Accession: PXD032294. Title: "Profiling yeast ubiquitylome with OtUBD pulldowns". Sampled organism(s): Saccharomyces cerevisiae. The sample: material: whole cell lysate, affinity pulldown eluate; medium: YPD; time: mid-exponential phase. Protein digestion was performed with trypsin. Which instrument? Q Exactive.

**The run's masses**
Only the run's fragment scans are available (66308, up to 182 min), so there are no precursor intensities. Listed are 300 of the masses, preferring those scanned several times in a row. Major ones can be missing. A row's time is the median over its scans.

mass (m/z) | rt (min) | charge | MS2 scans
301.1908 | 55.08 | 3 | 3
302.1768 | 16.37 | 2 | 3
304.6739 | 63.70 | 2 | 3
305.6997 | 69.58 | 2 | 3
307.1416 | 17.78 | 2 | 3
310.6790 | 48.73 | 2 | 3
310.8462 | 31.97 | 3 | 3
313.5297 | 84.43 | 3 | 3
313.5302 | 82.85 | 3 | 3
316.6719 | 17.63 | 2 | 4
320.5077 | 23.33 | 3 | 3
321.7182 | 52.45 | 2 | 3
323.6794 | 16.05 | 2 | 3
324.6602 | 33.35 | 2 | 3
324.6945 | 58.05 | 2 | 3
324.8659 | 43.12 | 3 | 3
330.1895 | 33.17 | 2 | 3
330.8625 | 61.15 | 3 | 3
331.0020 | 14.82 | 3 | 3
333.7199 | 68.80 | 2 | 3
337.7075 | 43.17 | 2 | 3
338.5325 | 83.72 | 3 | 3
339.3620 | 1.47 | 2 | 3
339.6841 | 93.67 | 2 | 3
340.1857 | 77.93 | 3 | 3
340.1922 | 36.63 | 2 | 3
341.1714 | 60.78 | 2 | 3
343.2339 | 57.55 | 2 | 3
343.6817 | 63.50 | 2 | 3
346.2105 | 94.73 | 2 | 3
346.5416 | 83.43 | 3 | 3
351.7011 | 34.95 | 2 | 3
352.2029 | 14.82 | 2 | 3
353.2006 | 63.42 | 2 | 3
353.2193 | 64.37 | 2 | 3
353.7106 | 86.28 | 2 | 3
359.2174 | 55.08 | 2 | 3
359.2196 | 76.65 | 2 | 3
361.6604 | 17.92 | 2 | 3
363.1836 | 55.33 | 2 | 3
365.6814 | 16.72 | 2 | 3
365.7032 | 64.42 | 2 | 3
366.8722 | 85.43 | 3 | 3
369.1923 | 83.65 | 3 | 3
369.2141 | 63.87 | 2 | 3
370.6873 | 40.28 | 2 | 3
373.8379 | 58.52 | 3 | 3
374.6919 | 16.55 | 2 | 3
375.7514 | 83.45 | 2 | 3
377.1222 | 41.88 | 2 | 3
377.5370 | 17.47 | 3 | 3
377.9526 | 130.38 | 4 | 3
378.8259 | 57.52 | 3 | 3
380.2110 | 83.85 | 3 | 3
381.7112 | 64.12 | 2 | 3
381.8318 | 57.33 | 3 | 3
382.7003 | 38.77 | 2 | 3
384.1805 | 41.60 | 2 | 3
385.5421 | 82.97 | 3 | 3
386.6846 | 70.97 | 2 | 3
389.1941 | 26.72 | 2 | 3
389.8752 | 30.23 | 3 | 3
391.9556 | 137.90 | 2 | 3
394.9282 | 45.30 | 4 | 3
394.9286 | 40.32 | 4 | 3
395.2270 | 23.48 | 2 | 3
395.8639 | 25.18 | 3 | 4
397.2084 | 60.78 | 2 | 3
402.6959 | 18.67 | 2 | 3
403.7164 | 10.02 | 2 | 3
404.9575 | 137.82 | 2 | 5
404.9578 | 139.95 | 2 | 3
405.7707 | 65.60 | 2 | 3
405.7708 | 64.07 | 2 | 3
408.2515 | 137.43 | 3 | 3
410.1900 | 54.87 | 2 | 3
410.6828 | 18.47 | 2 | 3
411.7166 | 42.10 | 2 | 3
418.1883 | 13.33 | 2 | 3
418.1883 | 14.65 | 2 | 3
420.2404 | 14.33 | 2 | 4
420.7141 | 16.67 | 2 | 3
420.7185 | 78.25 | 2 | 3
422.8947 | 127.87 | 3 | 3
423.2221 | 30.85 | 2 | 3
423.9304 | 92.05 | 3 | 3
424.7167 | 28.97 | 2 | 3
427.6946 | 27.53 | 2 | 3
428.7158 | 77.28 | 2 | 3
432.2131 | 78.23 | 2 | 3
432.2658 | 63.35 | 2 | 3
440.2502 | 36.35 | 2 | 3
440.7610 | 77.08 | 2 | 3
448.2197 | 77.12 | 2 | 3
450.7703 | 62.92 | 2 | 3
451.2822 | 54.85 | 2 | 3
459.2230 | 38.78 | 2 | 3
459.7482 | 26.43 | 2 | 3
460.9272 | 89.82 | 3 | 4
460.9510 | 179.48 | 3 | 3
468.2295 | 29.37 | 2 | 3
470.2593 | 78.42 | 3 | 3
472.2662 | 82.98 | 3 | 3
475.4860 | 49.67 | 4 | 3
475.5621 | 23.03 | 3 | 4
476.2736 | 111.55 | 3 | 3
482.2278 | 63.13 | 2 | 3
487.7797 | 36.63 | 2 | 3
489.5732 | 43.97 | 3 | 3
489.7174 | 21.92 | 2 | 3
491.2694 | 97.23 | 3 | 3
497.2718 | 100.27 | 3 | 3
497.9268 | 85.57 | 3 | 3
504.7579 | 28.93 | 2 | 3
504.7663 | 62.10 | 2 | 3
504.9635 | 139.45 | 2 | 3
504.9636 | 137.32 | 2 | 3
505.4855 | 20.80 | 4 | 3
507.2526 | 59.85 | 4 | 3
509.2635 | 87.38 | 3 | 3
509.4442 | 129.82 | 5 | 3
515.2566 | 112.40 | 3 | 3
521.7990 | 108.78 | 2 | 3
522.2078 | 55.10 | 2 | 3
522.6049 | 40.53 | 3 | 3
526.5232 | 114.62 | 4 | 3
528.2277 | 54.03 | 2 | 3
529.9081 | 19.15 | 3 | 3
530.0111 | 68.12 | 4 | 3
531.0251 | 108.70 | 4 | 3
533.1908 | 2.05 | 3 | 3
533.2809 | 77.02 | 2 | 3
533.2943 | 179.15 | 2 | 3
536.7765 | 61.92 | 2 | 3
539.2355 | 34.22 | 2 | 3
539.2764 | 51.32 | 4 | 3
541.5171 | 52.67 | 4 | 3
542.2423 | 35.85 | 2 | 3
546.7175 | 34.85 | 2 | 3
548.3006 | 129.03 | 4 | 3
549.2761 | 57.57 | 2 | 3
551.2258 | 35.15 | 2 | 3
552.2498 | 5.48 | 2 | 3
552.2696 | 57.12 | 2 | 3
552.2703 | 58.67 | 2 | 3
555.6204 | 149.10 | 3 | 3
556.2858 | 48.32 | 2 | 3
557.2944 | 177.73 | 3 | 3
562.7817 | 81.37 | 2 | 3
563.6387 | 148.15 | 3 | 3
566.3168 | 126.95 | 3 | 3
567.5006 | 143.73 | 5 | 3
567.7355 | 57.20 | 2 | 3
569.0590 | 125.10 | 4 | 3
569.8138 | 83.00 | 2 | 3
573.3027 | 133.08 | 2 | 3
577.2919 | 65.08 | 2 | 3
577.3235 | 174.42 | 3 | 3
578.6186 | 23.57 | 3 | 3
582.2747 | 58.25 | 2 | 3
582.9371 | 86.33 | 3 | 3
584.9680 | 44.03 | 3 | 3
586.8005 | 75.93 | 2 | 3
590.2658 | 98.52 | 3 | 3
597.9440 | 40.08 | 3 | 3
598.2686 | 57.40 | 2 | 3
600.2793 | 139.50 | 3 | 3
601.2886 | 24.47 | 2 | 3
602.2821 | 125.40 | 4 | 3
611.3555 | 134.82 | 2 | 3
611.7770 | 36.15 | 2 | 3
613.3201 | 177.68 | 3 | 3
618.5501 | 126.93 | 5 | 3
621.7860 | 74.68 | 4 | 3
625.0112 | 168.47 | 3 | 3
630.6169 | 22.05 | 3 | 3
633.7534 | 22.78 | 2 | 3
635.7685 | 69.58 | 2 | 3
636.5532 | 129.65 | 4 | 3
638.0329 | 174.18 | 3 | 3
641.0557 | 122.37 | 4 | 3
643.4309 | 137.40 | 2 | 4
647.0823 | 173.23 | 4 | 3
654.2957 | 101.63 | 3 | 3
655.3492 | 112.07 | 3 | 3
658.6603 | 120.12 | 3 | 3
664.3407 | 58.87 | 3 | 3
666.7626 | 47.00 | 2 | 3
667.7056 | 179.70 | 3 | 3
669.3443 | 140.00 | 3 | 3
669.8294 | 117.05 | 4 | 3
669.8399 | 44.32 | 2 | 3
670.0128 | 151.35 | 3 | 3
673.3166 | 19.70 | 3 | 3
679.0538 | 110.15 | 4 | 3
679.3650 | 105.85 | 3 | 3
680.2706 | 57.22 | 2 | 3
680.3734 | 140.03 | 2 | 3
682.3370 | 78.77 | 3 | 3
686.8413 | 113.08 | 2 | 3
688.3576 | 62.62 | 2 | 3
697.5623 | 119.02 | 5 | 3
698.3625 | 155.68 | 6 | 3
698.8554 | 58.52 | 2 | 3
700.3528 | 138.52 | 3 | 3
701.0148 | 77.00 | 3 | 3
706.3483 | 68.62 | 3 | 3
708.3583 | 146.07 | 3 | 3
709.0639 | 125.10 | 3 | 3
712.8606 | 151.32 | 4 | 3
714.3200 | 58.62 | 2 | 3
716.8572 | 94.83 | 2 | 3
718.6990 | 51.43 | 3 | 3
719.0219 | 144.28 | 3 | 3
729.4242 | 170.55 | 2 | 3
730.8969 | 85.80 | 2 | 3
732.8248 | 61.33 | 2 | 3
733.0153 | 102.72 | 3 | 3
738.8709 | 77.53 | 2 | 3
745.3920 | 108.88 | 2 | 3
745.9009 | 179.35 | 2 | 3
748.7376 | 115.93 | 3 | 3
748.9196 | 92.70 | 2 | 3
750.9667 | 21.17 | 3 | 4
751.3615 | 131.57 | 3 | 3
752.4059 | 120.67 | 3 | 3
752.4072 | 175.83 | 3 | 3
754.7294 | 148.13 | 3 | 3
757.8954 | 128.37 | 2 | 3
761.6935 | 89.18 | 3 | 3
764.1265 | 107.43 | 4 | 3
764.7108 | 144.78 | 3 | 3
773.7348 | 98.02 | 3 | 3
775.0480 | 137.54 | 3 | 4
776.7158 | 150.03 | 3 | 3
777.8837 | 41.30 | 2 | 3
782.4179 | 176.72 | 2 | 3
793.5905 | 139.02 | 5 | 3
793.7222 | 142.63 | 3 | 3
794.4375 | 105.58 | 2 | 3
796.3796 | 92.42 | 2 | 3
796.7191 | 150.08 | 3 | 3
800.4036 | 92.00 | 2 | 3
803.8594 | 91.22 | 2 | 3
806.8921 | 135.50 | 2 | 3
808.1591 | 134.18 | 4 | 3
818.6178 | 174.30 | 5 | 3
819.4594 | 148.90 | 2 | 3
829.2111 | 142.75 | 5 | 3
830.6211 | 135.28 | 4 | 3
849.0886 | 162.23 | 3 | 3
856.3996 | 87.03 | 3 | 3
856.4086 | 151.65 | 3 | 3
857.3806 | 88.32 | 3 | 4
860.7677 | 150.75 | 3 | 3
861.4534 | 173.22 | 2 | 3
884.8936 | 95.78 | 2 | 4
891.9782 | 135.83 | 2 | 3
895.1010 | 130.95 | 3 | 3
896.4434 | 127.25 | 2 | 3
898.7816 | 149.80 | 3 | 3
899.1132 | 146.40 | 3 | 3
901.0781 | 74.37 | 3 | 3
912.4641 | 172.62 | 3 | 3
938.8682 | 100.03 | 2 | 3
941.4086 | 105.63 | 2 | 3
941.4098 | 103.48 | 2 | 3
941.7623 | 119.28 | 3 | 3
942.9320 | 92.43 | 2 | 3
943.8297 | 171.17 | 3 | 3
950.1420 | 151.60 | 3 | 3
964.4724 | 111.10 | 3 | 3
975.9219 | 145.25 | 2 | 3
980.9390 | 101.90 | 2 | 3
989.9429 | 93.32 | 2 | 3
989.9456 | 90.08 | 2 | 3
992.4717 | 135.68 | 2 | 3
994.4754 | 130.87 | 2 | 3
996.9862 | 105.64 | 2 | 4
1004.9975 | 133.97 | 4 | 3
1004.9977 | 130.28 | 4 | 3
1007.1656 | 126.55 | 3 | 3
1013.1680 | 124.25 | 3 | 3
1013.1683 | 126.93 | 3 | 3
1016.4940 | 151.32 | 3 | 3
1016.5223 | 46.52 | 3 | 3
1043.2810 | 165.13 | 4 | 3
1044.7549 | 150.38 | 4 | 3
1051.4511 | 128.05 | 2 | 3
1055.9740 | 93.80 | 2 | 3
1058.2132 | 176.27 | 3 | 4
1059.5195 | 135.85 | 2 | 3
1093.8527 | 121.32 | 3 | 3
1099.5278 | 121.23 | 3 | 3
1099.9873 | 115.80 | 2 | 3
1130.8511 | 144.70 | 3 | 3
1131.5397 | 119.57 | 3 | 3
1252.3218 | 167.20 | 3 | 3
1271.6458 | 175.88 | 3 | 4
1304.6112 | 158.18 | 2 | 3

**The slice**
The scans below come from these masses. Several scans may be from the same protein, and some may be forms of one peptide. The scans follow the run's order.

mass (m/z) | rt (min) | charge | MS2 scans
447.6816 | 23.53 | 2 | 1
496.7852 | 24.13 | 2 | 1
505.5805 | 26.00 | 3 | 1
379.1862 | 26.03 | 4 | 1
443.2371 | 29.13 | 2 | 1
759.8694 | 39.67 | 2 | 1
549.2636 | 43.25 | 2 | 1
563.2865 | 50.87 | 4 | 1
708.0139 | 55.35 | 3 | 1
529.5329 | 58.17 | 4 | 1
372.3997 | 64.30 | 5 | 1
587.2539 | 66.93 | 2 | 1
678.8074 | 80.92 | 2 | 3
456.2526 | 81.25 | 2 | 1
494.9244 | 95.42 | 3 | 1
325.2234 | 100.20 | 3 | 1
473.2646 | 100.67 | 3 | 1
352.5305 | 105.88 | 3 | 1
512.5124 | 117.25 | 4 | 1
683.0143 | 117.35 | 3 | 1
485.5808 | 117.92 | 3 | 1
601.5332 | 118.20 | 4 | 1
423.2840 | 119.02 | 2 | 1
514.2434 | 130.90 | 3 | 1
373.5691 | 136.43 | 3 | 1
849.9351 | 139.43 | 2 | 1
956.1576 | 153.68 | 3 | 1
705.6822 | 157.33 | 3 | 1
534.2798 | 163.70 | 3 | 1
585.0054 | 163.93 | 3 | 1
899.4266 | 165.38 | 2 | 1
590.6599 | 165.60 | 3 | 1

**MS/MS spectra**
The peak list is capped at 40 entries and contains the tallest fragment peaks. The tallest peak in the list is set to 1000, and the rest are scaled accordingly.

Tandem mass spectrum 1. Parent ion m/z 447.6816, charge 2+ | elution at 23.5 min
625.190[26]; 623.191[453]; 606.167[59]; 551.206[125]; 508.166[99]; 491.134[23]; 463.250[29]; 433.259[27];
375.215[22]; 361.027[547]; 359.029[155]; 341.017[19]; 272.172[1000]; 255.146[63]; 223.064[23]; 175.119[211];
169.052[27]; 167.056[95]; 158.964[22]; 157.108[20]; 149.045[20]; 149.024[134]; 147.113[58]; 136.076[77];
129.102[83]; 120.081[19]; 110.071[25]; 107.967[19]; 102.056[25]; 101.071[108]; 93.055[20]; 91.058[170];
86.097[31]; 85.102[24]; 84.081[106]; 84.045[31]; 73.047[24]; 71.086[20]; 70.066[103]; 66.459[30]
Fragment annotation:
- 175.119: y1 +R
- 272.172: y2 +P
- 508.166: b4
- 623.191: b5 +D
- 157.108: y1-H2O
- 255.146: y2-NH3
- 491.134: b4-NH3
- 606.167: b5-NH3
- 70.066: immonium P
Sequences that fit:
* RC(+45.99)SDDPR | strong

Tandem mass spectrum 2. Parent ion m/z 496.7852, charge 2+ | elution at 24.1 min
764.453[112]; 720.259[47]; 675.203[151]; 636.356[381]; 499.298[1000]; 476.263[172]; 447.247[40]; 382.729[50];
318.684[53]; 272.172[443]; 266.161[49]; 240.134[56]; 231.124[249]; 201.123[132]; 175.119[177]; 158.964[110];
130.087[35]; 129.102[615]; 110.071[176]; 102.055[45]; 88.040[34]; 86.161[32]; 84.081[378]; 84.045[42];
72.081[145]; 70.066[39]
Fragment annotation:
- 175.119: y1 +R
- 499.298: y4 +PNL
- 636.356: y5 +H
- 318.684: y5^2
- 764.453: y6 +K
- 382.729: y6^2
- 447.247: y7^2 +E
- 476.263: b4-H2O
- 201.123: a2
- 266.161: internal KH
- 70.066: immonium P
- 72.081: immonium V
- 84.045: immonium E-H2O
- 84.081: immonium K-NH3
- 102.055: immonium E
- 110.071: immonium H
Sequences that fit:
* VEKHPNLR | very strong

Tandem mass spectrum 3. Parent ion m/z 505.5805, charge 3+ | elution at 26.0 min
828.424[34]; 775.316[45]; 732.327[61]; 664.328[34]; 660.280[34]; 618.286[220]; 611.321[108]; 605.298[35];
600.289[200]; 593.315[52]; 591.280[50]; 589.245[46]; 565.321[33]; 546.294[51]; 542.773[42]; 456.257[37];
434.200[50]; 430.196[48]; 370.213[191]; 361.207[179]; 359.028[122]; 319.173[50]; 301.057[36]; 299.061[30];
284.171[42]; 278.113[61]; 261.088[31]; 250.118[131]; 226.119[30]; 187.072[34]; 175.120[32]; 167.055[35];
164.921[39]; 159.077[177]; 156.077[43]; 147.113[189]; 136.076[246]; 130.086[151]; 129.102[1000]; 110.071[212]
Fragment annotation:
- 147.113: y1 +K
- 284.171: y2 +H
- 370.213: y6^2
- 542.773: y9^2 +TED
- 600.289: y10^2 +D
- 664.328: y11^2 +K
- 187.072: b2 +DA
- 430.196: b4 +KD
- 660.280: b6 +TE
- 775.316: b7 +D
- 129.102: y1-H2O
- 130.086: y1-NH3
- 361.207: y6-H2O^2
- 591.280: y10-H2O^2
- 159.077: a2
- 456.257: internal LRGE
- 110.071: immonium H
Sequences that fit:
* DAKDTEDLRGEHK via the M+1 peak | very strong

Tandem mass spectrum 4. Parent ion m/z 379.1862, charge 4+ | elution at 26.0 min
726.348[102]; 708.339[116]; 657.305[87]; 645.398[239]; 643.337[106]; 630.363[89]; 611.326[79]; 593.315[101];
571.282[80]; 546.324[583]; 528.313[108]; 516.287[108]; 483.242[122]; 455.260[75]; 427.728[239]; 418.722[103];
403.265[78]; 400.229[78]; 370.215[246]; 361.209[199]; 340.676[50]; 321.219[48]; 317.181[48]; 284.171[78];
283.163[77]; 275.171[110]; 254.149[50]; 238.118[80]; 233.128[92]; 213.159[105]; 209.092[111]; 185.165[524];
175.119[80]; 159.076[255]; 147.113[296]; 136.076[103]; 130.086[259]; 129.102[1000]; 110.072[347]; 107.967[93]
Fragment annotation:
- 147.113: y1 +K
- 284.171: y2 +H
- 370.215: y6^2
- 427.728: y7^2 +D
- 129.102: y1-H2O
- 130.086: y1-NH3
- 361.209: y6-H2O^2
- 418.722: y7-H2O^2
- 483.242: y8-H2O^2
- 159.076: a2
- 110.072: immonium H
Sequences that fit:
* DAKDTEDLRGEHK | strong

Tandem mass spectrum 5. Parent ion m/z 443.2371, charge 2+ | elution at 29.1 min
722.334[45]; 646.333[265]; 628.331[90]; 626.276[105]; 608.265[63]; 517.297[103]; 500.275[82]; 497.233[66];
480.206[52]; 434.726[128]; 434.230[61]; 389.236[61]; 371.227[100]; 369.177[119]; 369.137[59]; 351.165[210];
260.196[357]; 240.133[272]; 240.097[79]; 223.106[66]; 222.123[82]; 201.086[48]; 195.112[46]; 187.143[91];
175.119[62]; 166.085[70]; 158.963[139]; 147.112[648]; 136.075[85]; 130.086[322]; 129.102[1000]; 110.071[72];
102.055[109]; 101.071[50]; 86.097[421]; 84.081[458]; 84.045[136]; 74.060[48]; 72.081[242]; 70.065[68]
Fragment annotation:
- 147.112: y1 +K
- 260.196: y2 +L
- 389.236: y3 +E
- 517.297: y4 +Q
- 646.333: y5 +E
- 240.133: b2 +(-17.03)-QK
- 369.177: b3 +E
- 497.233: b4 +Q
- 626.276: b5 +E
- 129.102: y1-H2O
- 130.086: y1-NH3
- 371.227: y3-H2O
- 628.331: y5-H2O
- 222.123: b2-H2O
- 223.106: b2-NH3
- 351.165: b3-H2O
- 480.206: b4-NH3
- 608.265: b5-H2O
- 722.334: b6-NH3
- 84.045: a1
- 434.230: precursor-H2O^2
- 434.726: precursor-NH3^2
- 84.081: immonium K-NH3
- 86.097: immonium L/I
- 101.071: immonium Q
- 102.055: immonium E
Sequences that fit:
* (-17.03)-QKEQELK | very strong

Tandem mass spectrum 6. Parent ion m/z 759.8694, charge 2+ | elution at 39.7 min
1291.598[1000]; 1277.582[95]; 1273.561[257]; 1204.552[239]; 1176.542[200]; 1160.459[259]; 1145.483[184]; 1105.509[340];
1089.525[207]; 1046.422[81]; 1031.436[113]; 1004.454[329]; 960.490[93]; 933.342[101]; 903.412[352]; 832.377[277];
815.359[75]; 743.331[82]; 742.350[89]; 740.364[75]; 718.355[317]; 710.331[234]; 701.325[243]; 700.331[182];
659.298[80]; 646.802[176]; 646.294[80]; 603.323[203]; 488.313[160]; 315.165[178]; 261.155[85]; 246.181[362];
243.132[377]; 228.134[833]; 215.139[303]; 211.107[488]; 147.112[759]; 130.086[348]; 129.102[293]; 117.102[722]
Fragment annotation:
- 147.112: y1 +K
- 246.181: y2 +V
- 488.313: y4 +EL
- 603.323: y5 +D
- 718.355: y6 +D
- 960.490: y8 +NK
- 1089.525: y9 +E
- 1204.552: y10 +D
- 1291.598: y11 +S
- 646.294: y11^2
- 710.331: y12^2 +Q
- 228.134: b2 +VQ
- 315.165: b3 +S
- 1031.436: b9
- 1160.459: b10 +E
- 1273.561: b11 +L
- 129.102: y1-H2O
- 130.086: y1-NH3
- 701.325: y6-NH3
- 211.107: b2-NH3
- 215.139: internal EL-CO
- 243.132: internal EL
Sequences that fit:
* VQSDENKDDELVK | very strong

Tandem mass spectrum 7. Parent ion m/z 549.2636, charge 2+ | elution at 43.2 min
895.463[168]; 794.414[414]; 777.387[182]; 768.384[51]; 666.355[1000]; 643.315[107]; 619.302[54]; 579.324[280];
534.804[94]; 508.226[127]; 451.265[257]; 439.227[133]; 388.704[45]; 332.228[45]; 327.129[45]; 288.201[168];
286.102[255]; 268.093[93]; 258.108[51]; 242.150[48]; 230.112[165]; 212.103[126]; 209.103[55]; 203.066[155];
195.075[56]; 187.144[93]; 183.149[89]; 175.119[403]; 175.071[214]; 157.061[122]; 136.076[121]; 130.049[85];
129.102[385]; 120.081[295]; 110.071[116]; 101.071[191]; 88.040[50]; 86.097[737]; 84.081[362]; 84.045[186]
Fragment annotation:
- 175.119: y1 +R
- 288.201: y2 +I
- 451.265: y3 +Y
- 579.324: y4 +Q
- 666.355: y5 +S
- 794.414: y6 +Q
- 895.463: y7 +T
- 203.066: b2 +DS
- 777.387: y6-NH3
- 388.704: y6-H2O^2
- 439.227: y7-H2O^2
- 286.102: b3-H2O
- 88.040: a1
- 175.071: a2
- 212.103: internal TQ-H2O
- 230.112: internal TQ
- 84.045: immonium Q-NH3
- 86.097: immonium L/I
- 101.071: immonium Q
- 136.076: immonium Y
Sequences that fit:
* DSTQSQYIR | very strong

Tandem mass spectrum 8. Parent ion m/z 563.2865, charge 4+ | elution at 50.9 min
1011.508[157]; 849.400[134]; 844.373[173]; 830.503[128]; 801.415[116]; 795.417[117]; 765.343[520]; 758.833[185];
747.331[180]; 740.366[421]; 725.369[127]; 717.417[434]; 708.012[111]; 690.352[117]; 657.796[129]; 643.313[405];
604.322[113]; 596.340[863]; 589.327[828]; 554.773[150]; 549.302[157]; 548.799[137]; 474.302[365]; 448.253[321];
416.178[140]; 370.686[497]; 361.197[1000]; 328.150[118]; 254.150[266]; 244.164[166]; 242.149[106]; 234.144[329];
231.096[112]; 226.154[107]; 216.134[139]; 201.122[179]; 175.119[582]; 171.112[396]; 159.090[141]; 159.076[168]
Fragment annotation:
- 175.119: y1 +R
- 474.302: y4 +TVV
- 589.327: y5 +D
- 717.417: y6 +K
- 830.503: y7 +I
- 725.369: y12^2
- 708.012: y18^3
- 549.302: b5
- 758.833: b13-NH3^2
Sequences that fit:
* KYGLSHDHTHDEIKDTVVR | strong

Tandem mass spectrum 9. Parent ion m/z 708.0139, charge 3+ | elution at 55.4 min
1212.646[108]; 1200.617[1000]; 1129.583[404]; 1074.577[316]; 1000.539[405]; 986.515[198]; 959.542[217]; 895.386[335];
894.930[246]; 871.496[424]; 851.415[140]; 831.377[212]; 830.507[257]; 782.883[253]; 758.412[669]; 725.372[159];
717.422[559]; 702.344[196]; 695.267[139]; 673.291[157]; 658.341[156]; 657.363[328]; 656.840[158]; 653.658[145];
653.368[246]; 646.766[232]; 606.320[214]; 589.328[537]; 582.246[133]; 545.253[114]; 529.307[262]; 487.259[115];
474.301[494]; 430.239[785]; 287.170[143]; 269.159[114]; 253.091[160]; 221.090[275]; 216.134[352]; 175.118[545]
Against scan 8, this peptide measures about 128.10 Da lighter. Recurring here: that scan's y1, y4, y5, y6, y7 and y12^2.
Fragment annotation:
- 175.118: y1 +R
- 474.301: y4 +TVV
- 589.328: y5 +D
- 717.422: y6 +K
- 830.507: y7 +I
- 959.542: y8 +E
- 1074.577: y9 +D
- 606.320: y10^2 +H
- 656.840: y11^2 +T
- 725.372: y12^2 +H
- 782.883: y13^2 +D
- 851.415: y14^2 +H
- 894.930: y15^2 +S
- 653.658: y17^3 +GL
- 221.090: b2 +YG
- 673.291: b6
- 582.246: b10^2
- 646.766: b11^2 +E
- 253.091: internal HD
Sequences that fit:
* YGLSHDHTHDEIKDTVVR | very strong

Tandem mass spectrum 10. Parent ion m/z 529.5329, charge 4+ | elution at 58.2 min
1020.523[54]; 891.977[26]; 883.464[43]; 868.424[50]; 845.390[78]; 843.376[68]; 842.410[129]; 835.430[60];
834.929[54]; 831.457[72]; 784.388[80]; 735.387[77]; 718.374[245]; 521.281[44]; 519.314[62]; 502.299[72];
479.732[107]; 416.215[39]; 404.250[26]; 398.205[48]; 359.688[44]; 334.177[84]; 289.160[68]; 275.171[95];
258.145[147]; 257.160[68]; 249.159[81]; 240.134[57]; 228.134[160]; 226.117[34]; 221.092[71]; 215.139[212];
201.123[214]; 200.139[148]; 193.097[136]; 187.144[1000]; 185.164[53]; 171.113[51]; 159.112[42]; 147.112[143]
Fragment annotation:
- 147.112: y1 +K
- 404.250: y3 +KE
- 784.388: y6 +NEH
- 883.464: y7 +V
- 1020.523: y8 +H
- 735.387: y12^2
- 834.929: y14^2 +AQ
- 171.113: b2 +IG
- 334.177: b3 +Y
- 258.145: y2-H2O
- 835.430: y14^2 13C
Sequences that fit:
* IGYIAQHALQHVNEHKEK | very strong

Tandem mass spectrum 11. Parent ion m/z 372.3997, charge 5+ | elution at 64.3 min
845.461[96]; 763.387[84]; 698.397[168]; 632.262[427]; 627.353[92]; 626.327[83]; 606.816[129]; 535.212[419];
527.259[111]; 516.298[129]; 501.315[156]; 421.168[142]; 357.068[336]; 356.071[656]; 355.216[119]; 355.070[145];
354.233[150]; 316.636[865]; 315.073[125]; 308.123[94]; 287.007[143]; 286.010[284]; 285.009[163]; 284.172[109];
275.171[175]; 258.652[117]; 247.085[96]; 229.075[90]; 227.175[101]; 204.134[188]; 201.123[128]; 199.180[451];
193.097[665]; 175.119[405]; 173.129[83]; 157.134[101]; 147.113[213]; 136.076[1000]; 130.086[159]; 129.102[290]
Compared with scan 10, this peptide measures about 257.14 Da lighter. The peaks in common include scan 10's y1. Moved by the same mass, divided by the ion's charge: that scan's y6 to 527.259 (y4 here), y7 to 626.327 (y5 here), y8 to 763.387 (y6 here), y12^2 to 606.816 (y10^2 here).
Fragment annotation:
- 147.113: y1 +K
- 284.172: y2 +H
- 527.259: y4 +NE
- 626.327: y5 +V
- 763.387: y6 +H
- 606.816: y10^2
- 129.102: y1-H2O
- 130.086: y1-NH3
- 136.076: immonium Y
Sequences that fit:
* IGYIAQHALQHVNEHK | strong

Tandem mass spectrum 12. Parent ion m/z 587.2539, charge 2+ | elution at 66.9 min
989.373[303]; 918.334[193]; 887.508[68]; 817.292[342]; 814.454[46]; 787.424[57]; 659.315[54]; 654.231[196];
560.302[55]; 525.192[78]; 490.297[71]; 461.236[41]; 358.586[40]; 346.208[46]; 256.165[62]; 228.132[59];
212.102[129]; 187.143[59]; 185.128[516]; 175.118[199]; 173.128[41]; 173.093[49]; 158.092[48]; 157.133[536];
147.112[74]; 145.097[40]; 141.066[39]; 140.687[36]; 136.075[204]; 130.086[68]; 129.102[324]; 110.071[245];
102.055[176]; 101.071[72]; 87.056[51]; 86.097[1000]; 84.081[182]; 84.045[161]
Fragment annotation:
- 175.118: y1 +R
- 525.192: y4 +NC(+45.99)S
- 654.231: y5 +E
- 817.292: y6 +Y
- 918.334: y7 +T
- 989.373: y8 +A
- 185.128: b2 +AL
- 256.165: b3 +A
- 158.092: y1-NH3
- 157.133: a2
- 145.097: internal AT-CO
- 173.093: internal AT
- 84.045: immonium E-H2O
- 86.097: immonium L/I
- 87.056: immonium N
- 102.055: immonium E
- 136.075: immonium Y
Sequences that fit:
* ALATYENC(+45.99)SR | very strong

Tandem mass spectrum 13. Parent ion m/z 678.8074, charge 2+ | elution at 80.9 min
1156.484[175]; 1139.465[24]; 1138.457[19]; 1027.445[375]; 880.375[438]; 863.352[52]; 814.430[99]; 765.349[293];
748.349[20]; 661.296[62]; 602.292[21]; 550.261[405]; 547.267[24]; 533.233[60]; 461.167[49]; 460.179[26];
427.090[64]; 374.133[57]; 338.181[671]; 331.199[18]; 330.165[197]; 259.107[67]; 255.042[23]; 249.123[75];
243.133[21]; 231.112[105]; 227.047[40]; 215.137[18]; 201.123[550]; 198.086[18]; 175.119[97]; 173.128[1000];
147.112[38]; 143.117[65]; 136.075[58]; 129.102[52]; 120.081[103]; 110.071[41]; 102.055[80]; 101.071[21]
Fragment annotation:
- 147.112: y1 +K
- 1027.445: y8
- 1156.484: y9 +E
- 201.123: b2 +IS
- 330.165: b3 +E
- 129.102: y1-H2O
- 765.349: y6-H2O
- 1138.457: y9-H2O
- 1139.465: y9-NH3
- 173.128: a2
- 102.055: immonium E
Sequences that fit:
* ISEDEKEM(+15.99)MTK | weak
* ISEDEKEMM(+15.99)TK | very weak

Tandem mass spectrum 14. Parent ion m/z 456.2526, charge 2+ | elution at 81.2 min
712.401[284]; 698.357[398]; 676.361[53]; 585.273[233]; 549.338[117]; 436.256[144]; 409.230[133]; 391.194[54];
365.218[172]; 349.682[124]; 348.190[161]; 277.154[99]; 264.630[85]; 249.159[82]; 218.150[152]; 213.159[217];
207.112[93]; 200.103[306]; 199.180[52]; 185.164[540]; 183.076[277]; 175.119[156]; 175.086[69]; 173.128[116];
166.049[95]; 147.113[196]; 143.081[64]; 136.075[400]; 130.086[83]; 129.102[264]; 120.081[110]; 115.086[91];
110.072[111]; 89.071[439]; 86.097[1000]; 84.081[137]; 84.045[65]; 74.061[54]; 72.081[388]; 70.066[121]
Fragment annotation:
- 147.113: y1 +K
- 218.150: y2 +A
- 365.218: y3 +F
- 436.256: y4 +A
- 549.338: y5 +L
- 712.401: y6 +Y
- 200.103: b2 +AQ
- 129.102: y1-H2O
- 130.086: y1-NH3
- 348.190: y3-NH3
- 183.076: b2-NH3
- 249.159: internal YL-CO
- 277.154: internal YL
- 84.045: immonium Q-NH3
- 84.081: immonium K-NH3
- 86.097: immonium L/I
- 120.081: immonium F
- 136.075: immonium Y
Sequences that fit:
* AQYLAFAK | very strong

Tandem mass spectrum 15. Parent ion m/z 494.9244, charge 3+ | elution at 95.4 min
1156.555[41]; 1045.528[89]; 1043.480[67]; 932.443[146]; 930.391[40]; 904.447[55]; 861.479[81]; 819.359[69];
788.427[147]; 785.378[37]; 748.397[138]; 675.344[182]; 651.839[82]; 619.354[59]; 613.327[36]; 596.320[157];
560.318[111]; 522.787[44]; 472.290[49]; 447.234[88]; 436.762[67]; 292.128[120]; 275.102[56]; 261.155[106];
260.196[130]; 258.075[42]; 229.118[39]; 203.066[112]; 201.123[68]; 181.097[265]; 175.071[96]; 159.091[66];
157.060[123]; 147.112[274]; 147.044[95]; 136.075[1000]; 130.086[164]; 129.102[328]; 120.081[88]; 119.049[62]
Fragment annotation:
- 147.112: y1 +K
- 260.196: y2 +L
- 436.762: y7^2
- 522.787: y9^2 +GD
- 596.320: y10^2 +F
- 292.128: b2 +YQ
- 129.102: y1-H2O
- 130.086: y1-NH3
- 651.839: y11-NH3^2
- 275.102: b2-NH3
- 201.123: internal EV-CO
- 229.118: internal EV
- 120.081: immonium F
- 136.075: immonium Y
Sequences that fit:
* YQFGDDREVLLK | strong

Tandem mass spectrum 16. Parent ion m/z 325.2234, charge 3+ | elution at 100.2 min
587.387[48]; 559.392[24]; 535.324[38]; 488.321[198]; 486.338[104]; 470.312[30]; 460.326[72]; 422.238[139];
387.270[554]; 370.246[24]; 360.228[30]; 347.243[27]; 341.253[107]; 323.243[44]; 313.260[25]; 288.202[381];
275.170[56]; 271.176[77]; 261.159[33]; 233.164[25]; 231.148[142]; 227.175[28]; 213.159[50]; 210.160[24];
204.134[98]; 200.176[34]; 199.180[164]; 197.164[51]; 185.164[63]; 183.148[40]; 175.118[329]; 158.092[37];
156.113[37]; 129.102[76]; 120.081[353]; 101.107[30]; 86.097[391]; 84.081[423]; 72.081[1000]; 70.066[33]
Fragment annotation:
- 175.118: y1 +R
- 288.202: y2 +L
- 387.270: y3 +V
- 486.338: y4 +V
- 341.253: b3 +KVI
- 488.321: b4 +F
- 587.387: b5 +V
- 158.092: y1-NH3
- 271.176: y2-NH3
- 370.246: y3-NH3
- 210.160: b2-H2O
- 323.243: b3-H2O
- 470.312: b4-H2O
- 101.107: a1
- 200.176: a2
- 313.260: a3
- 460.326: a4
- 559.392: a5
- 185.164: internal VI-CO
- 213.159: internal VI
- 233.164: internal IF-CO
- 261.159: internal IF
- 360.228: internal VIF
- 72.081: immonium V
- 84.081: immonium K-NH3
- 86.097: immonium L/I
- 120.081: immonium F
Sequences that fit:
* KVIFVVLR | very strong

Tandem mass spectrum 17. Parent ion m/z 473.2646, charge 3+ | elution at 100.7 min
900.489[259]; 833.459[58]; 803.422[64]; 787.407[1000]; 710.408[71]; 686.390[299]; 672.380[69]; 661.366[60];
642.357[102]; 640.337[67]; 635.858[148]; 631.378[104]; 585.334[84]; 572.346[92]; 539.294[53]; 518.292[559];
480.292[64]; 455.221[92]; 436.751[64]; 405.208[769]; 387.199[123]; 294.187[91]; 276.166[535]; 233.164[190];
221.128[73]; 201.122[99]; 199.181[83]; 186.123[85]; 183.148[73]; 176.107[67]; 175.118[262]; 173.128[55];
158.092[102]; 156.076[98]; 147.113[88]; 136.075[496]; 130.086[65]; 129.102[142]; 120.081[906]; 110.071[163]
Fragment annotation:
- 175.118: y1 +R
- 276.166: y2 +T
- 405.208: y3 +E
- 518.292: y4 +I
- 631.378: y5 +L
- 803.422: y7 +GD
- 585.334: y10^2 +RPL
- 635.858: y11^2 +T
- 672.380: b6
- 787.407: b7 +D
- 900.489: b8 +L
- 158.092: y1-NH3
- 387.199: y3-H2O
- 221.128: a2
- 120.081: immonium F
Sequences that fit:
* FTRPLGDLIETR | very strong

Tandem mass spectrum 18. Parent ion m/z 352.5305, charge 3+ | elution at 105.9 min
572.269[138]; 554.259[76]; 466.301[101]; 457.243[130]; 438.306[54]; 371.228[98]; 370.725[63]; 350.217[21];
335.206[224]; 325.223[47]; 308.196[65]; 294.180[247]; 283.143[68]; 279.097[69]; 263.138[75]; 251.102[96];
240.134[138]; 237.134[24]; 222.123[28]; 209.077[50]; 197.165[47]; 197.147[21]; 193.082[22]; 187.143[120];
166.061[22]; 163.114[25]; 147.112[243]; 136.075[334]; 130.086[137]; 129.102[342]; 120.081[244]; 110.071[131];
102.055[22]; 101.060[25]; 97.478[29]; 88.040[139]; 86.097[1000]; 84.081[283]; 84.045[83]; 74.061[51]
Fragment annotation:
- 147.112: y1 +K
- 74.061: y1^2
- 294.180: y2 +F
- 457.243: y3 +Y
- 572.269: y4 +D
- 371.228: b3 +EKL
- 129.102: y1-H2O
- 130.086: y1-NH3
- 554.259: y4-H2O
- 240.134: b2-H2O
- 466.301: b4-H2O
- 102.055: a1
- 251.102: internal DY-CO
- 279.097: internal DY
- 84.045: immonium E-H2O
- 84.081: immonium K-NH3
- 86.097: immonium L/I
- 88.040: immonium D
- 120.081: immonium F
- 136.075: immonium Y
Sequences that fit:
* EKLLDYFK | very strong

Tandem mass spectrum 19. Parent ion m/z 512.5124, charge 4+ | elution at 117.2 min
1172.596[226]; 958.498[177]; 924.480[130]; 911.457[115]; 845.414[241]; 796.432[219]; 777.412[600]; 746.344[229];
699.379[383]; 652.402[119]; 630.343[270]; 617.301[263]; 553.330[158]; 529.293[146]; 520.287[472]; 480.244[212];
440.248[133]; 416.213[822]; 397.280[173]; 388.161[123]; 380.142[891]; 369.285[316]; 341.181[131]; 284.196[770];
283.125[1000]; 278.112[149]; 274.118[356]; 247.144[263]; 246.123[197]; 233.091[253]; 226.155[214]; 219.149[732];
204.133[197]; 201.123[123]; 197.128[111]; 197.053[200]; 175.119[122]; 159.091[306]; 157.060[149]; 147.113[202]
Fragment annotation:
- 147.113: y1 +K
- 480.244: y4 +GFE
- 617.301: y5 +H
- 746.344: y6 +E
- 845.414: y7 +V
- 958.498: y8 +L
- 529.293: y9^2 +V
- 1172.596: y10 +D
- 699.379: y12^2 +PK
- 278.112: b2 +YN
- 520.287: y9-H2O^2
- 341.181: internal PKD
- 388.161: internal NSW
- 440.248: internal VPKD
- 553.330: internal PKDVL
- 652.402: internal PKDVLV
- 159.091: immonium W
Sequences that fit:
* YNSWVPKDVLVEHGFEK | very strong

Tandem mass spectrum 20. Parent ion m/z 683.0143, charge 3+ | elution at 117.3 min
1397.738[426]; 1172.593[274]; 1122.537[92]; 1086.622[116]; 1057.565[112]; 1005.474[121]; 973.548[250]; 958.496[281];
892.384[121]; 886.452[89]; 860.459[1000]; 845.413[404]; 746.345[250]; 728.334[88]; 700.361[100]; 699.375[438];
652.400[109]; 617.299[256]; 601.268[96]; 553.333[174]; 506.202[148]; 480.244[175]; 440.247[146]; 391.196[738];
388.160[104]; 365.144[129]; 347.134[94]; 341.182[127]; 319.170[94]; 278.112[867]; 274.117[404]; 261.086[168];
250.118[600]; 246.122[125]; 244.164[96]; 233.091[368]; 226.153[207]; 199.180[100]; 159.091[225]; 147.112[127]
The same neutral mass as scan 19, at another charge and at about the same time. The peaks in common include that scan's y1, y4, y5, y6, y7, y8, y10 and y12^2.
Fragment annotation:
- 147.112: y1 +K
- 480.244: y4 +GFE
- 617.299: y5 +H
- 746.345: y6 +E
- 845.413: y7 +V
- 958.496: y8 +L
- 1057.565: y9 +V
- 1172.593: y10 +D
- 1397.738: y12 +PK
- 699.375: y12^2
- 278.112: b2 +YN
- 365.144: b3 +S
- 728.334: y6-H2O
- 261.086: b2-NH3
- 347.134: b3-H2O
- 250.118: a2
- 226.153: internal PK
- 246.122: internal SW-CO
- 274.117: internal SW
- 341.182: internal PKD
- 388.160: internal NSW
- 440.247: internal VPKD
- 553.333: internal PKDVL
- 652.400: internal PKDVLV
- 159.091: immonium W
Sequences that fit:
* YNSWVPKDVLVEHGFEK | very strong

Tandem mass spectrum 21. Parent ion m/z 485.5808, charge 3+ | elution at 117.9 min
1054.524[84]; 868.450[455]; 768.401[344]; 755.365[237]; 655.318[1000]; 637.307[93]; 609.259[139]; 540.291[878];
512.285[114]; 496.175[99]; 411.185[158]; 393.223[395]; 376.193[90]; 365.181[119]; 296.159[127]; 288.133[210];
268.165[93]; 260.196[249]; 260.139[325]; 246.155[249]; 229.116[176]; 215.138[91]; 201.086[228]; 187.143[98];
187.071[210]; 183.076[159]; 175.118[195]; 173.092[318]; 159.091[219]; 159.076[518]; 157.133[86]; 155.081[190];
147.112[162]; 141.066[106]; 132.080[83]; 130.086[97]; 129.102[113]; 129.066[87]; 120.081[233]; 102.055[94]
Fragment annotation:
- 147.112: y1 +K
- 260.196: y2 +I
- 512.285: y4 +HD
- 755.365: y6 +NE
- 868.450: y7 +L
- 1054.524: y8 +W
- 187.071: b2 +DA
- 129.102: y1-H2O
- 130.086: y1-NH3
- 159.076: a2
- 496.175: internal NEHD
- 102.055: immonium E
- 159.091: immonium W
Sequences that fit:
* DAITWLNEHDIK | very strong

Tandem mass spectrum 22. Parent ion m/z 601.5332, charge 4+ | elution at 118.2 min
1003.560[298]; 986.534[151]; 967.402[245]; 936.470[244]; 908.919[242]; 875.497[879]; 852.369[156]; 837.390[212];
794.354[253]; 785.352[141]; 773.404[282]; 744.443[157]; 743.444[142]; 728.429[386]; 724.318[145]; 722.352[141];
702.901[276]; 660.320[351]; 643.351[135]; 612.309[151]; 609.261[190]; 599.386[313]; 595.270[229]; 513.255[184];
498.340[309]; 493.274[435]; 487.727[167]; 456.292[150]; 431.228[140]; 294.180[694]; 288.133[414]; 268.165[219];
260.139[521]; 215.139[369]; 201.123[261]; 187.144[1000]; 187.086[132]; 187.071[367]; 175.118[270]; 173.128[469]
Fragment annotation:
- 294.180: y2 +FK
- 595.270: y5 +GED
- 724.318: y6 +E
- 967.402: y8 +NE
- 852.369: y14^2
- 908.919: y15^2 +L
- 187.071: b2 +DA
Sequences that fit:
* DAITWLNEHDIKNEEGEDFK | strong

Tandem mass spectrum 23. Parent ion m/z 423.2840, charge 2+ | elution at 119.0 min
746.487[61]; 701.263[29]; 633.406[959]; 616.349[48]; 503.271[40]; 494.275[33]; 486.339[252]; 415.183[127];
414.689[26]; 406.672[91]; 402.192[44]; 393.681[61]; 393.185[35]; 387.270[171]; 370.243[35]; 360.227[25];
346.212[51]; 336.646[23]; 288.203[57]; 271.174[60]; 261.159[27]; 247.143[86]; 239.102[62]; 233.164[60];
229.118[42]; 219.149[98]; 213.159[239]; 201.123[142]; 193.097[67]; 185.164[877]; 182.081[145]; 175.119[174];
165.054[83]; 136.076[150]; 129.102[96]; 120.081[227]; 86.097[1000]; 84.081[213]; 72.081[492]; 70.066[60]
Compared with scan 16, this peptide measures about 128.09 Da lighter. Shared peaks include that scan's y1, y2, y3 and y4. Moved by the same mass: scan 16's b3 to 213.159 (b2 here), b4 to 360.227 (b3 here).
Fragment annotation:
- 175.119: y1 +R
- 288.203: y2 +L
- 387.270: y3 +V
- 486.339: y4 +V
- 633.406: y5 +F
- 746.487: y6 +I
- 213.159: b2 +VI
- 360.227: b3 +F
- 271.174: y2-NH3
- 370.243: y3-NH3
- 185.164: a2
- 219.149: internal FV-CO
- 233.164: internal IF-CO
- 247.143: internal FV
- 261.159: internal IF
- 346.212: internal FVV
- 72.081: immonium V
- 86.097: immonium L/I
- 120.081: immonium F
Sequences that fit:
* VIFVVLR | very strong

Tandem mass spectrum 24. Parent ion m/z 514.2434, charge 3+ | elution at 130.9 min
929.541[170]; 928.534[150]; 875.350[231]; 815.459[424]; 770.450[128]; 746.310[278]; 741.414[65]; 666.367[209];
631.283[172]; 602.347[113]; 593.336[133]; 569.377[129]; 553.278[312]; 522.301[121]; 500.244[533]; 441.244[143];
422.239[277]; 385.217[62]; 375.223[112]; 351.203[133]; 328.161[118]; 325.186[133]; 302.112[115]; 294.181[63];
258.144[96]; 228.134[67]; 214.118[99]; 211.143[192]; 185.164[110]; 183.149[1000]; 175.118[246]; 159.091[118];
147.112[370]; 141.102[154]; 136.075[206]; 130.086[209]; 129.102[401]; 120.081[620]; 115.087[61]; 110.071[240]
Fragment annotation:
- 147.112: y1 +K
- 294.181: y2 +F
- 351.203: y3 +G
- 422.239: y4 +A
- 553.278: y5 +M
- 666.367: y6 +L
- 385.217: b3 +RID
- 500.244: b4 +D
- 631.283: b5 +M
- 746.310: b6 +D
- 875.350: b7 +E
- 129.102: y1-H2O
- 130.086: y1-NH3
- 120.081: immonium F
Sequences that fit:
* RIDDMDELMAGFK | very strong

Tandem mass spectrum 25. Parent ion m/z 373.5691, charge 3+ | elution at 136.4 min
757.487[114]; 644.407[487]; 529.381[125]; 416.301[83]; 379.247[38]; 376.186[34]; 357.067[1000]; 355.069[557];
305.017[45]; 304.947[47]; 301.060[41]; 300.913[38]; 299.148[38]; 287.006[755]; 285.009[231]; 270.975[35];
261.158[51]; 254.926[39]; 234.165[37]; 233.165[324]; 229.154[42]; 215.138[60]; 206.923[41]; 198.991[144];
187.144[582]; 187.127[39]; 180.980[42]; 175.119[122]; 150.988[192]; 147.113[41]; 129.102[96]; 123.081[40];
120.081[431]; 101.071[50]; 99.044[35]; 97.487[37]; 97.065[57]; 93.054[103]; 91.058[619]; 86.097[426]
Fragment annotation:
- 175.119: y1 +R
- 416.301: y3 +LK
- 529.381: y4 +I
- 644.407: y5 +D
- 757.487: y6 +L
- 379.247: y6^2
- 215.138: b2 +TL
- 187.144: a2
- 376.186: internal FLD
- 86.097: immonium L/I
- 120.081: immonium F
Sequences that fit:
* TLFLDILKR | very strong

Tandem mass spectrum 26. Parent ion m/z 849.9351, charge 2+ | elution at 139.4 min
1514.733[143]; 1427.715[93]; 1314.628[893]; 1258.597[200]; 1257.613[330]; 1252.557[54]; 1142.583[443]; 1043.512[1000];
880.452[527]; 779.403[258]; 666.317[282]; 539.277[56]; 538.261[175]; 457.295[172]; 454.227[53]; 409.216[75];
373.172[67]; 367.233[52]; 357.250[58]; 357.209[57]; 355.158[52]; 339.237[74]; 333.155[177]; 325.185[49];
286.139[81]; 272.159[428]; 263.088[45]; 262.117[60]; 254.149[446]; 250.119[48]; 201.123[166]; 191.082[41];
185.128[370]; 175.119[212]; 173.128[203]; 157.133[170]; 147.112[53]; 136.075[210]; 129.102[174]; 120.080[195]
Fragment annotation:
- 175.119: y1 +R
- 409.216: y3 +SF
- 538.261: y4 +E
- 666.317: y5 +Q
- 779.403: y6 +I
- 880.452: y7 +T
- 1043.512: y8 +Y
- 1142.583: y9 +V
- 1257.613: y10 +D
- 1314.628: y11 +G
- 1427.715: y12 +L
- 1514.733: y13 +S
- 185.128: b2 +LA
- 272.159: b3 +S
- 254.149: b3-H2O
- 367.233: b4-H2O
- 539.277: b6-H2O
- 157.133: a2
- 173.128: internal SL-CO
- 201.123: internal SL
- 286.139: internal LGD
- 373.172: internal SLGD
- 120.080: immonium F
- 136.075: immonium Y
Sequences that fit:
* LASLGDVYTIQESFR | very strong

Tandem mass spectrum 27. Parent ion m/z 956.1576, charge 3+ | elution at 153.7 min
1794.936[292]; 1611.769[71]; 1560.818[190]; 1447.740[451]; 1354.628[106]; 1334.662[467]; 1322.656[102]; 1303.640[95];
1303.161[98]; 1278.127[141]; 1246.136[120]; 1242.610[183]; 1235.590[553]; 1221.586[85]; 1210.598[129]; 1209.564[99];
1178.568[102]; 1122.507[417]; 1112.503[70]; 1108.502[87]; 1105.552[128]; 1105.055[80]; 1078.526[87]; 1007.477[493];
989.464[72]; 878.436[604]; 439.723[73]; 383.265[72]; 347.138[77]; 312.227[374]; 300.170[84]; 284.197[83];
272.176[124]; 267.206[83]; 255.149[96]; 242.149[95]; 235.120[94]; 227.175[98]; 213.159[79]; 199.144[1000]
Fragment annotation:
- 878.436: y7
- 439.723: y7^2
- 1007.477: y8 +E
- 1122.507: y9 +D
- 1235.590: y10 +L
- 1334.662: y11 +V
- 1447.740: y12 +L
- 1560.818: y13 +L
- 1794.936: y15 +PH
- 1105.055: y18^2 +WNN
- 1178.568: y19^2 +M(+15.99)
- 1242.610: y21^2 +GA
- 1278.127: y22^2 +A
- 199.144: b2 +VV
- 312.227: b3 +I
- 383.265: b4 +A
- 989.464: y8-H2O
- 1210.598: y21-CH4SO^2
- 213.159: internal VI
- 227.175: internal LL
- 235.120: internal PH
- 242.149: internal IAG
- 284.197: internal VIA
- 347.138: internal AGAM(+15.99)
- 1105.552: y18^2 13C
Sequences that fit:
* VVIAGAM(+15.99)WNNPHLLVLDEPTNYLDR | very strong

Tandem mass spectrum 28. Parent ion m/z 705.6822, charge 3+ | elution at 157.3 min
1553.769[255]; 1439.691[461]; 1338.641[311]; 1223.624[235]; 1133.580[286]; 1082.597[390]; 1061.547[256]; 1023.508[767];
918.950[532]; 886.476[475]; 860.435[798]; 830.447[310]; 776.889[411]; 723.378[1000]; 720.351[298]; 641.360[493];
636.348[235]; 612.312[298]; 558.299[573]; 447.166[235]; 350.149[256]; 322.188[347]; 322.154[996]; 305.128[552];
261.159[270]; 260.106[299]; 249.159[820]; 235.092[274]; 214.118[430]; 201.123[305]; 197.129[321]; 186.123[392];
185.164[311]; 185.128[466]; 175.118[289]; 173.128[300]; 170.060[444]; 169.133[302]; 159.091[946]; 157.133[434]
Fragment annotation:
- 175.118: y1 +R
- 636.348: y5
- 723.378: y6 +S
- 860.435: y7 +H
- 1023.508: y8 +Y
- 1223.624: y10 +SL
- 612.312: y10^2
- 1338.641: y11 +D
- 1439.691: y12 +T
- 720.351: y12^2
- 776.889: y13^2 +L
- 350.149: b2 +WY
- 447.166: b3-NH3
- 322.154: a2
- 173.128: internal SL-CO
- 186.123: internal NV-CO
- 201.123: internal SL
- 214.118: internal NV
- 159.091: immonium W
Sequences that fit:
* WYNVLTDSLYHSLNFSR | very strong

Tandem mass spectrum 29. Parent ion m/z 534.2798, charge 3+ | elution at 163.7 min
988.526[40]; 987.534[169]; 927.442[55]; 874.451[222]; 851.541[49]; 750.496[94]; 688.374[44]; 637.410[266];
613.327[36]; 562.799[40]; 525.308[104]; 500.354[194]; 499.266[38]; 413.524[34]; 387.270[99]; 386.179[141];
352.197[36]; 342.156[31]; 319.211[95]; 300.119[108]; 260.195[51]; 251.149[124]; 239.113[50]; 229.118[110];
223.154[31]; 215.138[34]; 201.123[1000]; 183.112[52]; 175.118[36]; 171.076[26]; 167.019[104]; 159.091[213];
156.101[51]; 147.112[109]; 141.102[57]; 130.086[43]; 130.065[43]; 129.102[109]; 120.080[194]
Fragment annotation:
- 147.112: y1 +K
- 260.195: y2 +L
- 688.374: y5 +NQW
- 874.451: y6 +W
- 987.534: y7 +L
- 562.799: y8^2 +H
- 613.327: y9^2 +T
- 229.118: b2 +DL
- 129.102: y1-H2O
- 130.086: y1-NH3
- 201.123: a2
- 223.154: internal HL-CO
- 239.113: internal TH
- 251.149: internal HL
- 352.197: internal THL
- 386.179: internal FTH
- 499.266: internal LFTH
- 120.080: immonium F
- 159.091: immonium W
Sequences that fit:
* DLFTHLWNQWLK | very strong

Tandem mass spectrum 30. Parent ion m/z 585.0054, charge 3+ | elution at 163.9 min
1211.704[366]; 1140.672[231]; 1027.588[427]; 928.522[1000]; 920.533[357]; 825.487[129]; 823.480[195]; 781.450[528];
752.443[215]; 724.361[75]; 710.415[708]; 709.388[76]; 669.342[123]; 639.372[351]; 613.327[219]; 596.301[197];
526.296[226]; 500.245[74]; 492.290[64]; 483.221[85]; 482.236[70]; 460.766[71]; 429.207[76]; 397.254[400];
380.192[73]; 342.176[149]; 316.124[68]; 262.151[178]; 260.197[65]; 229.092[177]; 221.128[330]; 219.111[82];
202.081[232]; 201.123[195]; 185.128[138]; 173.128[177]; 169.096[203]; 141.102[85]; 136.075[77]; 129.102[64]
Fragment annotation:
- 260.197: y2 +LK
- 397.254: y3 +H
- 526.296: y4 +E
- 710.415: y6 +AL
- 781.450: y7 +A
- 928.522: y8 +F
- 1027.588: y9 +V
- 1140.672: y10 +L
- 1211.704: y11 +A
- 201.123: b2 +IS
- 429.207: b4 +NN
- 613.327: b6 +LA
- 129.102: y1-H2O
- 596.301: b6-NH3
- 709.388: b7-NH3
- 173.128: a2
- 185.128: internal LA
- 202.081: internal SN
- 219.111: internal FA
- 229.092: internal NN
- 316.124: internal SNN
- 342.176: internal NNL
- 380.192: internal LEH
Sequences that fit:
* ISNNLALVFAALEHLK | very strong

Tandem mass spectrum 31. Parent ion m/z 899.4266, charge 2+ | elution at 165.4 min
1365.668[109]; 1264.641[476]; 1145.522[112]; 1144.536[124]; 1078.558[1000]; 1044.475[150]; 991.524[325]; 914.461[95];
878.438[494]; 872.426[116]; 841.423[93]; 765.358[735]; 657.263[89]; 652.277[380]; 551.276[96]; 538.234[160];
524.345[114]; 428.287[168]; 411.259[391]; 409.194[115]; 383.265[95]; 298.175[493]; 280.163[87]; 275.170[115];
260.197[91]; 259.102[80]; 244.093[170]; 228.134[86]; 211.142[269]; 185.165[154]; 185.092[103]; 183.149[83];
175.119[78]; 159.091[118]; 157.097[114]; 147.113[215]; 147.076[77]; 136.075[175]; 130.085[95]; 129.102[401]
Fragment annotation:
- 147.113: y1 +K
- 260.197: y2 +L
- 409.194: y3 +C(+45.99)
- 538.234: y4 +E
- 652.277: y5 +N
- 765.358: y6 +L
- 878.438: y7 +I
- 991.524: y8 +L
- 1078.558: y9 +S
- 1264.641: y10 +W
- 1365.668: y11 +T
- 129.102: y1-H2O
- 130.085: y1-NH3
- 244.093: b3-H2O
- 147.076: a2
- 228.134: internal LN
- 259.102: internal SGN
- 159.091: immonium W
Sequences that fit:
* SSSGNTWSLILNEC(+45.99)LK | very strong

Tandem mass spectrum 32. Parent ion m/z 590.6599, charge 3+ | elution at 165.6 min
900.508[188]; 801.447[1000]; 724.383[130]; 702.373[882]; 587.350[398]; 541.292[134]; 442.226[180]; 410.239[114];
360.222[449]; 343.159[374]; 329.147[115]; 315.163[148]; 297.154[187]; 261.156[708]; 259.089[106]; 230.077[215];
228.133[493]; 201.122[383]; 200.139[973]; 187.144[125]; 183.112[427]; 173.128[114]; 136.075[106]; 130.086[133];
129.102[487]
Fragment annotation:
- 261.156: y2 +NK
- 360.222: y3 +V
- 587.350: y5 +NI
- 702.373: y6 +D
- 801.447: y7 +V
- 900.508: y8 +V
- 228.133: b2 +NL
- 315.163: b3 +S
- 129.102: y1-H2O
- 130.086: y1-NH3
- 297.154: b3-H2O
- 410.239: b4-H2O
- 724.383: b7-NH3
- 200.139: a2
- 173.128: internal LS-CO
- 183.112: internal LS-H2O
- 201.122: internal LS
- 230.077: internal DN
- 259.089: internal EE
- 343.159: internal DNI
- 442.226: internal VDNI
Sequences that fit:
* NLSLLAEEVVDNIVNK | very strong

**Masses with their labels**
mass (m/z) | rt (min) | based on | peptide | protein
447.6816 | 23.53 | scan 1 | RC(+45.99)SDDPR | DED81
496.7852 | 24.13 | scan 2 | VEKHPNLR | NEW1
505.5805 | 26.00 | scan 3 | DAKDTEDLRGEHK via the M+1 peak | TRS85
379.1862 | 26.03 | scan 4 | DAKDTEDLRGEHK | TRS85
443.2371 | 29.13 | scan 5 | (-17.03)-QKEQELK | DED81
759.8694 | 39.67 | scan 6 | VQSDENKDDELVK | SRP68
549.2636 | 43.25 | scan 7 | DSTQSQYIR | TRS85
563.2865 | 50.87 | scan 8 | KYGLSHDHTHDEIKDTVVR | ZRT1
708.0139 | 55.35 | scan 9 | YGLSHDHTHDEIKDTVVR | ZRT1
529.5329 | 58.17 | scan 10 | IGYIAQHALQHVNEHKEK | NEW1
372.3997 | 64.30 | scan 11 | IGYIAQHALQHVNEHK | NEW1
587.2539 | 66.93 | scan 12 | ALATYENC(+45.99)SR | TRS85
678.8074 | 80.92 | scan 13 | ISEDEKEM(+15.99)MTK (only a guess) | NEW1, if the peptide is right
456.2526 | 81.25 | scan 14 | AQYLAFAK | SRP68
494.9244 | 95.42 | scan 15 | YQFGDDREVLLK | NEW1
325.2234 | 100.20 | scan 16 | KVIFVVLR | DED81
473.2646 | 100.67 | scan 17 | FTRPLGDLIETR | TRS85
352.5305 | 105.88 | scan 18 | EKLLDYFK | ILV5
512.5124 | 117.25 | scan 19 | YNSWVPKDVLVEHGFEK | NEW1
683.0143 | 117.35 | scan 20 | YNSWVPKDVLVEHGFEK | NEW1
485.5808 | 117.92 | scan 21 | DAITWLNEHDIK | DED81
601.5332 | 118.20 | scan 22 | DAITWLNEHDIKNEEGEDFK | DED81
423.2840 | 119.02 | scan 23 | VIFVVLR | DED81
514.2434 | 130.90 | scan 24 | RIDDMDELMAGFK | DED81
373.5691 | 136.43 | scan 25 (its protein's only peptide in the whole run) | TLFLDILKR | RTP1 (rests on one peptide)
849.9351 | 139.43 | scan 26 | LASLGDVYTIQESFR | DED81
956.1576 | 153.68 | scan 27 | VVIAGAM(+15.99)WNNPHLLVLDEPTNYLDR | NEW1
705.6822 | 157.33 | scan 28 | WYNVLTDSLYHSLNFSR | NUP82
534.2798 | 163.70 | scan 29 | DLFTHLWNQWLK | SRP68
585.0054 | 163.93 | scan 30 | ISNNLALVFAALEHLK | SRP68
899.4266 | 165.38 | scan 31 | SSSGNTWSLILNEC(+45.99)LK | NDC1
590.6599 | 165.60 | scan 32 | NLSLLAEEVVDNIVNK | SRP68

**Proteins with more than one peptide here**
- Scans 1, 5, 16, 21, 22, 23, 24 and 26: 8 peptides of Asparagine--tRNA ligase, cytoplasmic (DED81, P38707). These scans cover residues 81-87, 146-153, 313-327, 401-420, 457-463 and 484-496 of its 554 residues.
- Scans 2, 10, 11, 15, 19, 20 and 27: 6 peptides of [NU+] prion formation protein 1 (NEW1, Q08972). These scans cover residues 870-895, 905-916, 970-986 and 1041-1065 of its 1196 residues. Scan 13 may belong here too.
- Scans 3, 4, 7, 12 and 17: 4 peptides of Trafficking protein particle complex III-specific subunit 85 (TRS85, P46944). These scans cover residues 126-146, 486-495 and 588-600 of its 698 residues.
- Scans 6, 14, 29, 30 and 32: 5 peptides of Signal recognition particle subunit SRP68 (SRP68, P38687). These scans cover residues 138-145, 166-197, 223-235 and 351-362 of its 599 residues.
- Scans 8 and 9: 2 peptides of Zinc-regulated transporter 1 (ZRT1, P32804). These scans cover residues 154-172 of its 376 residues.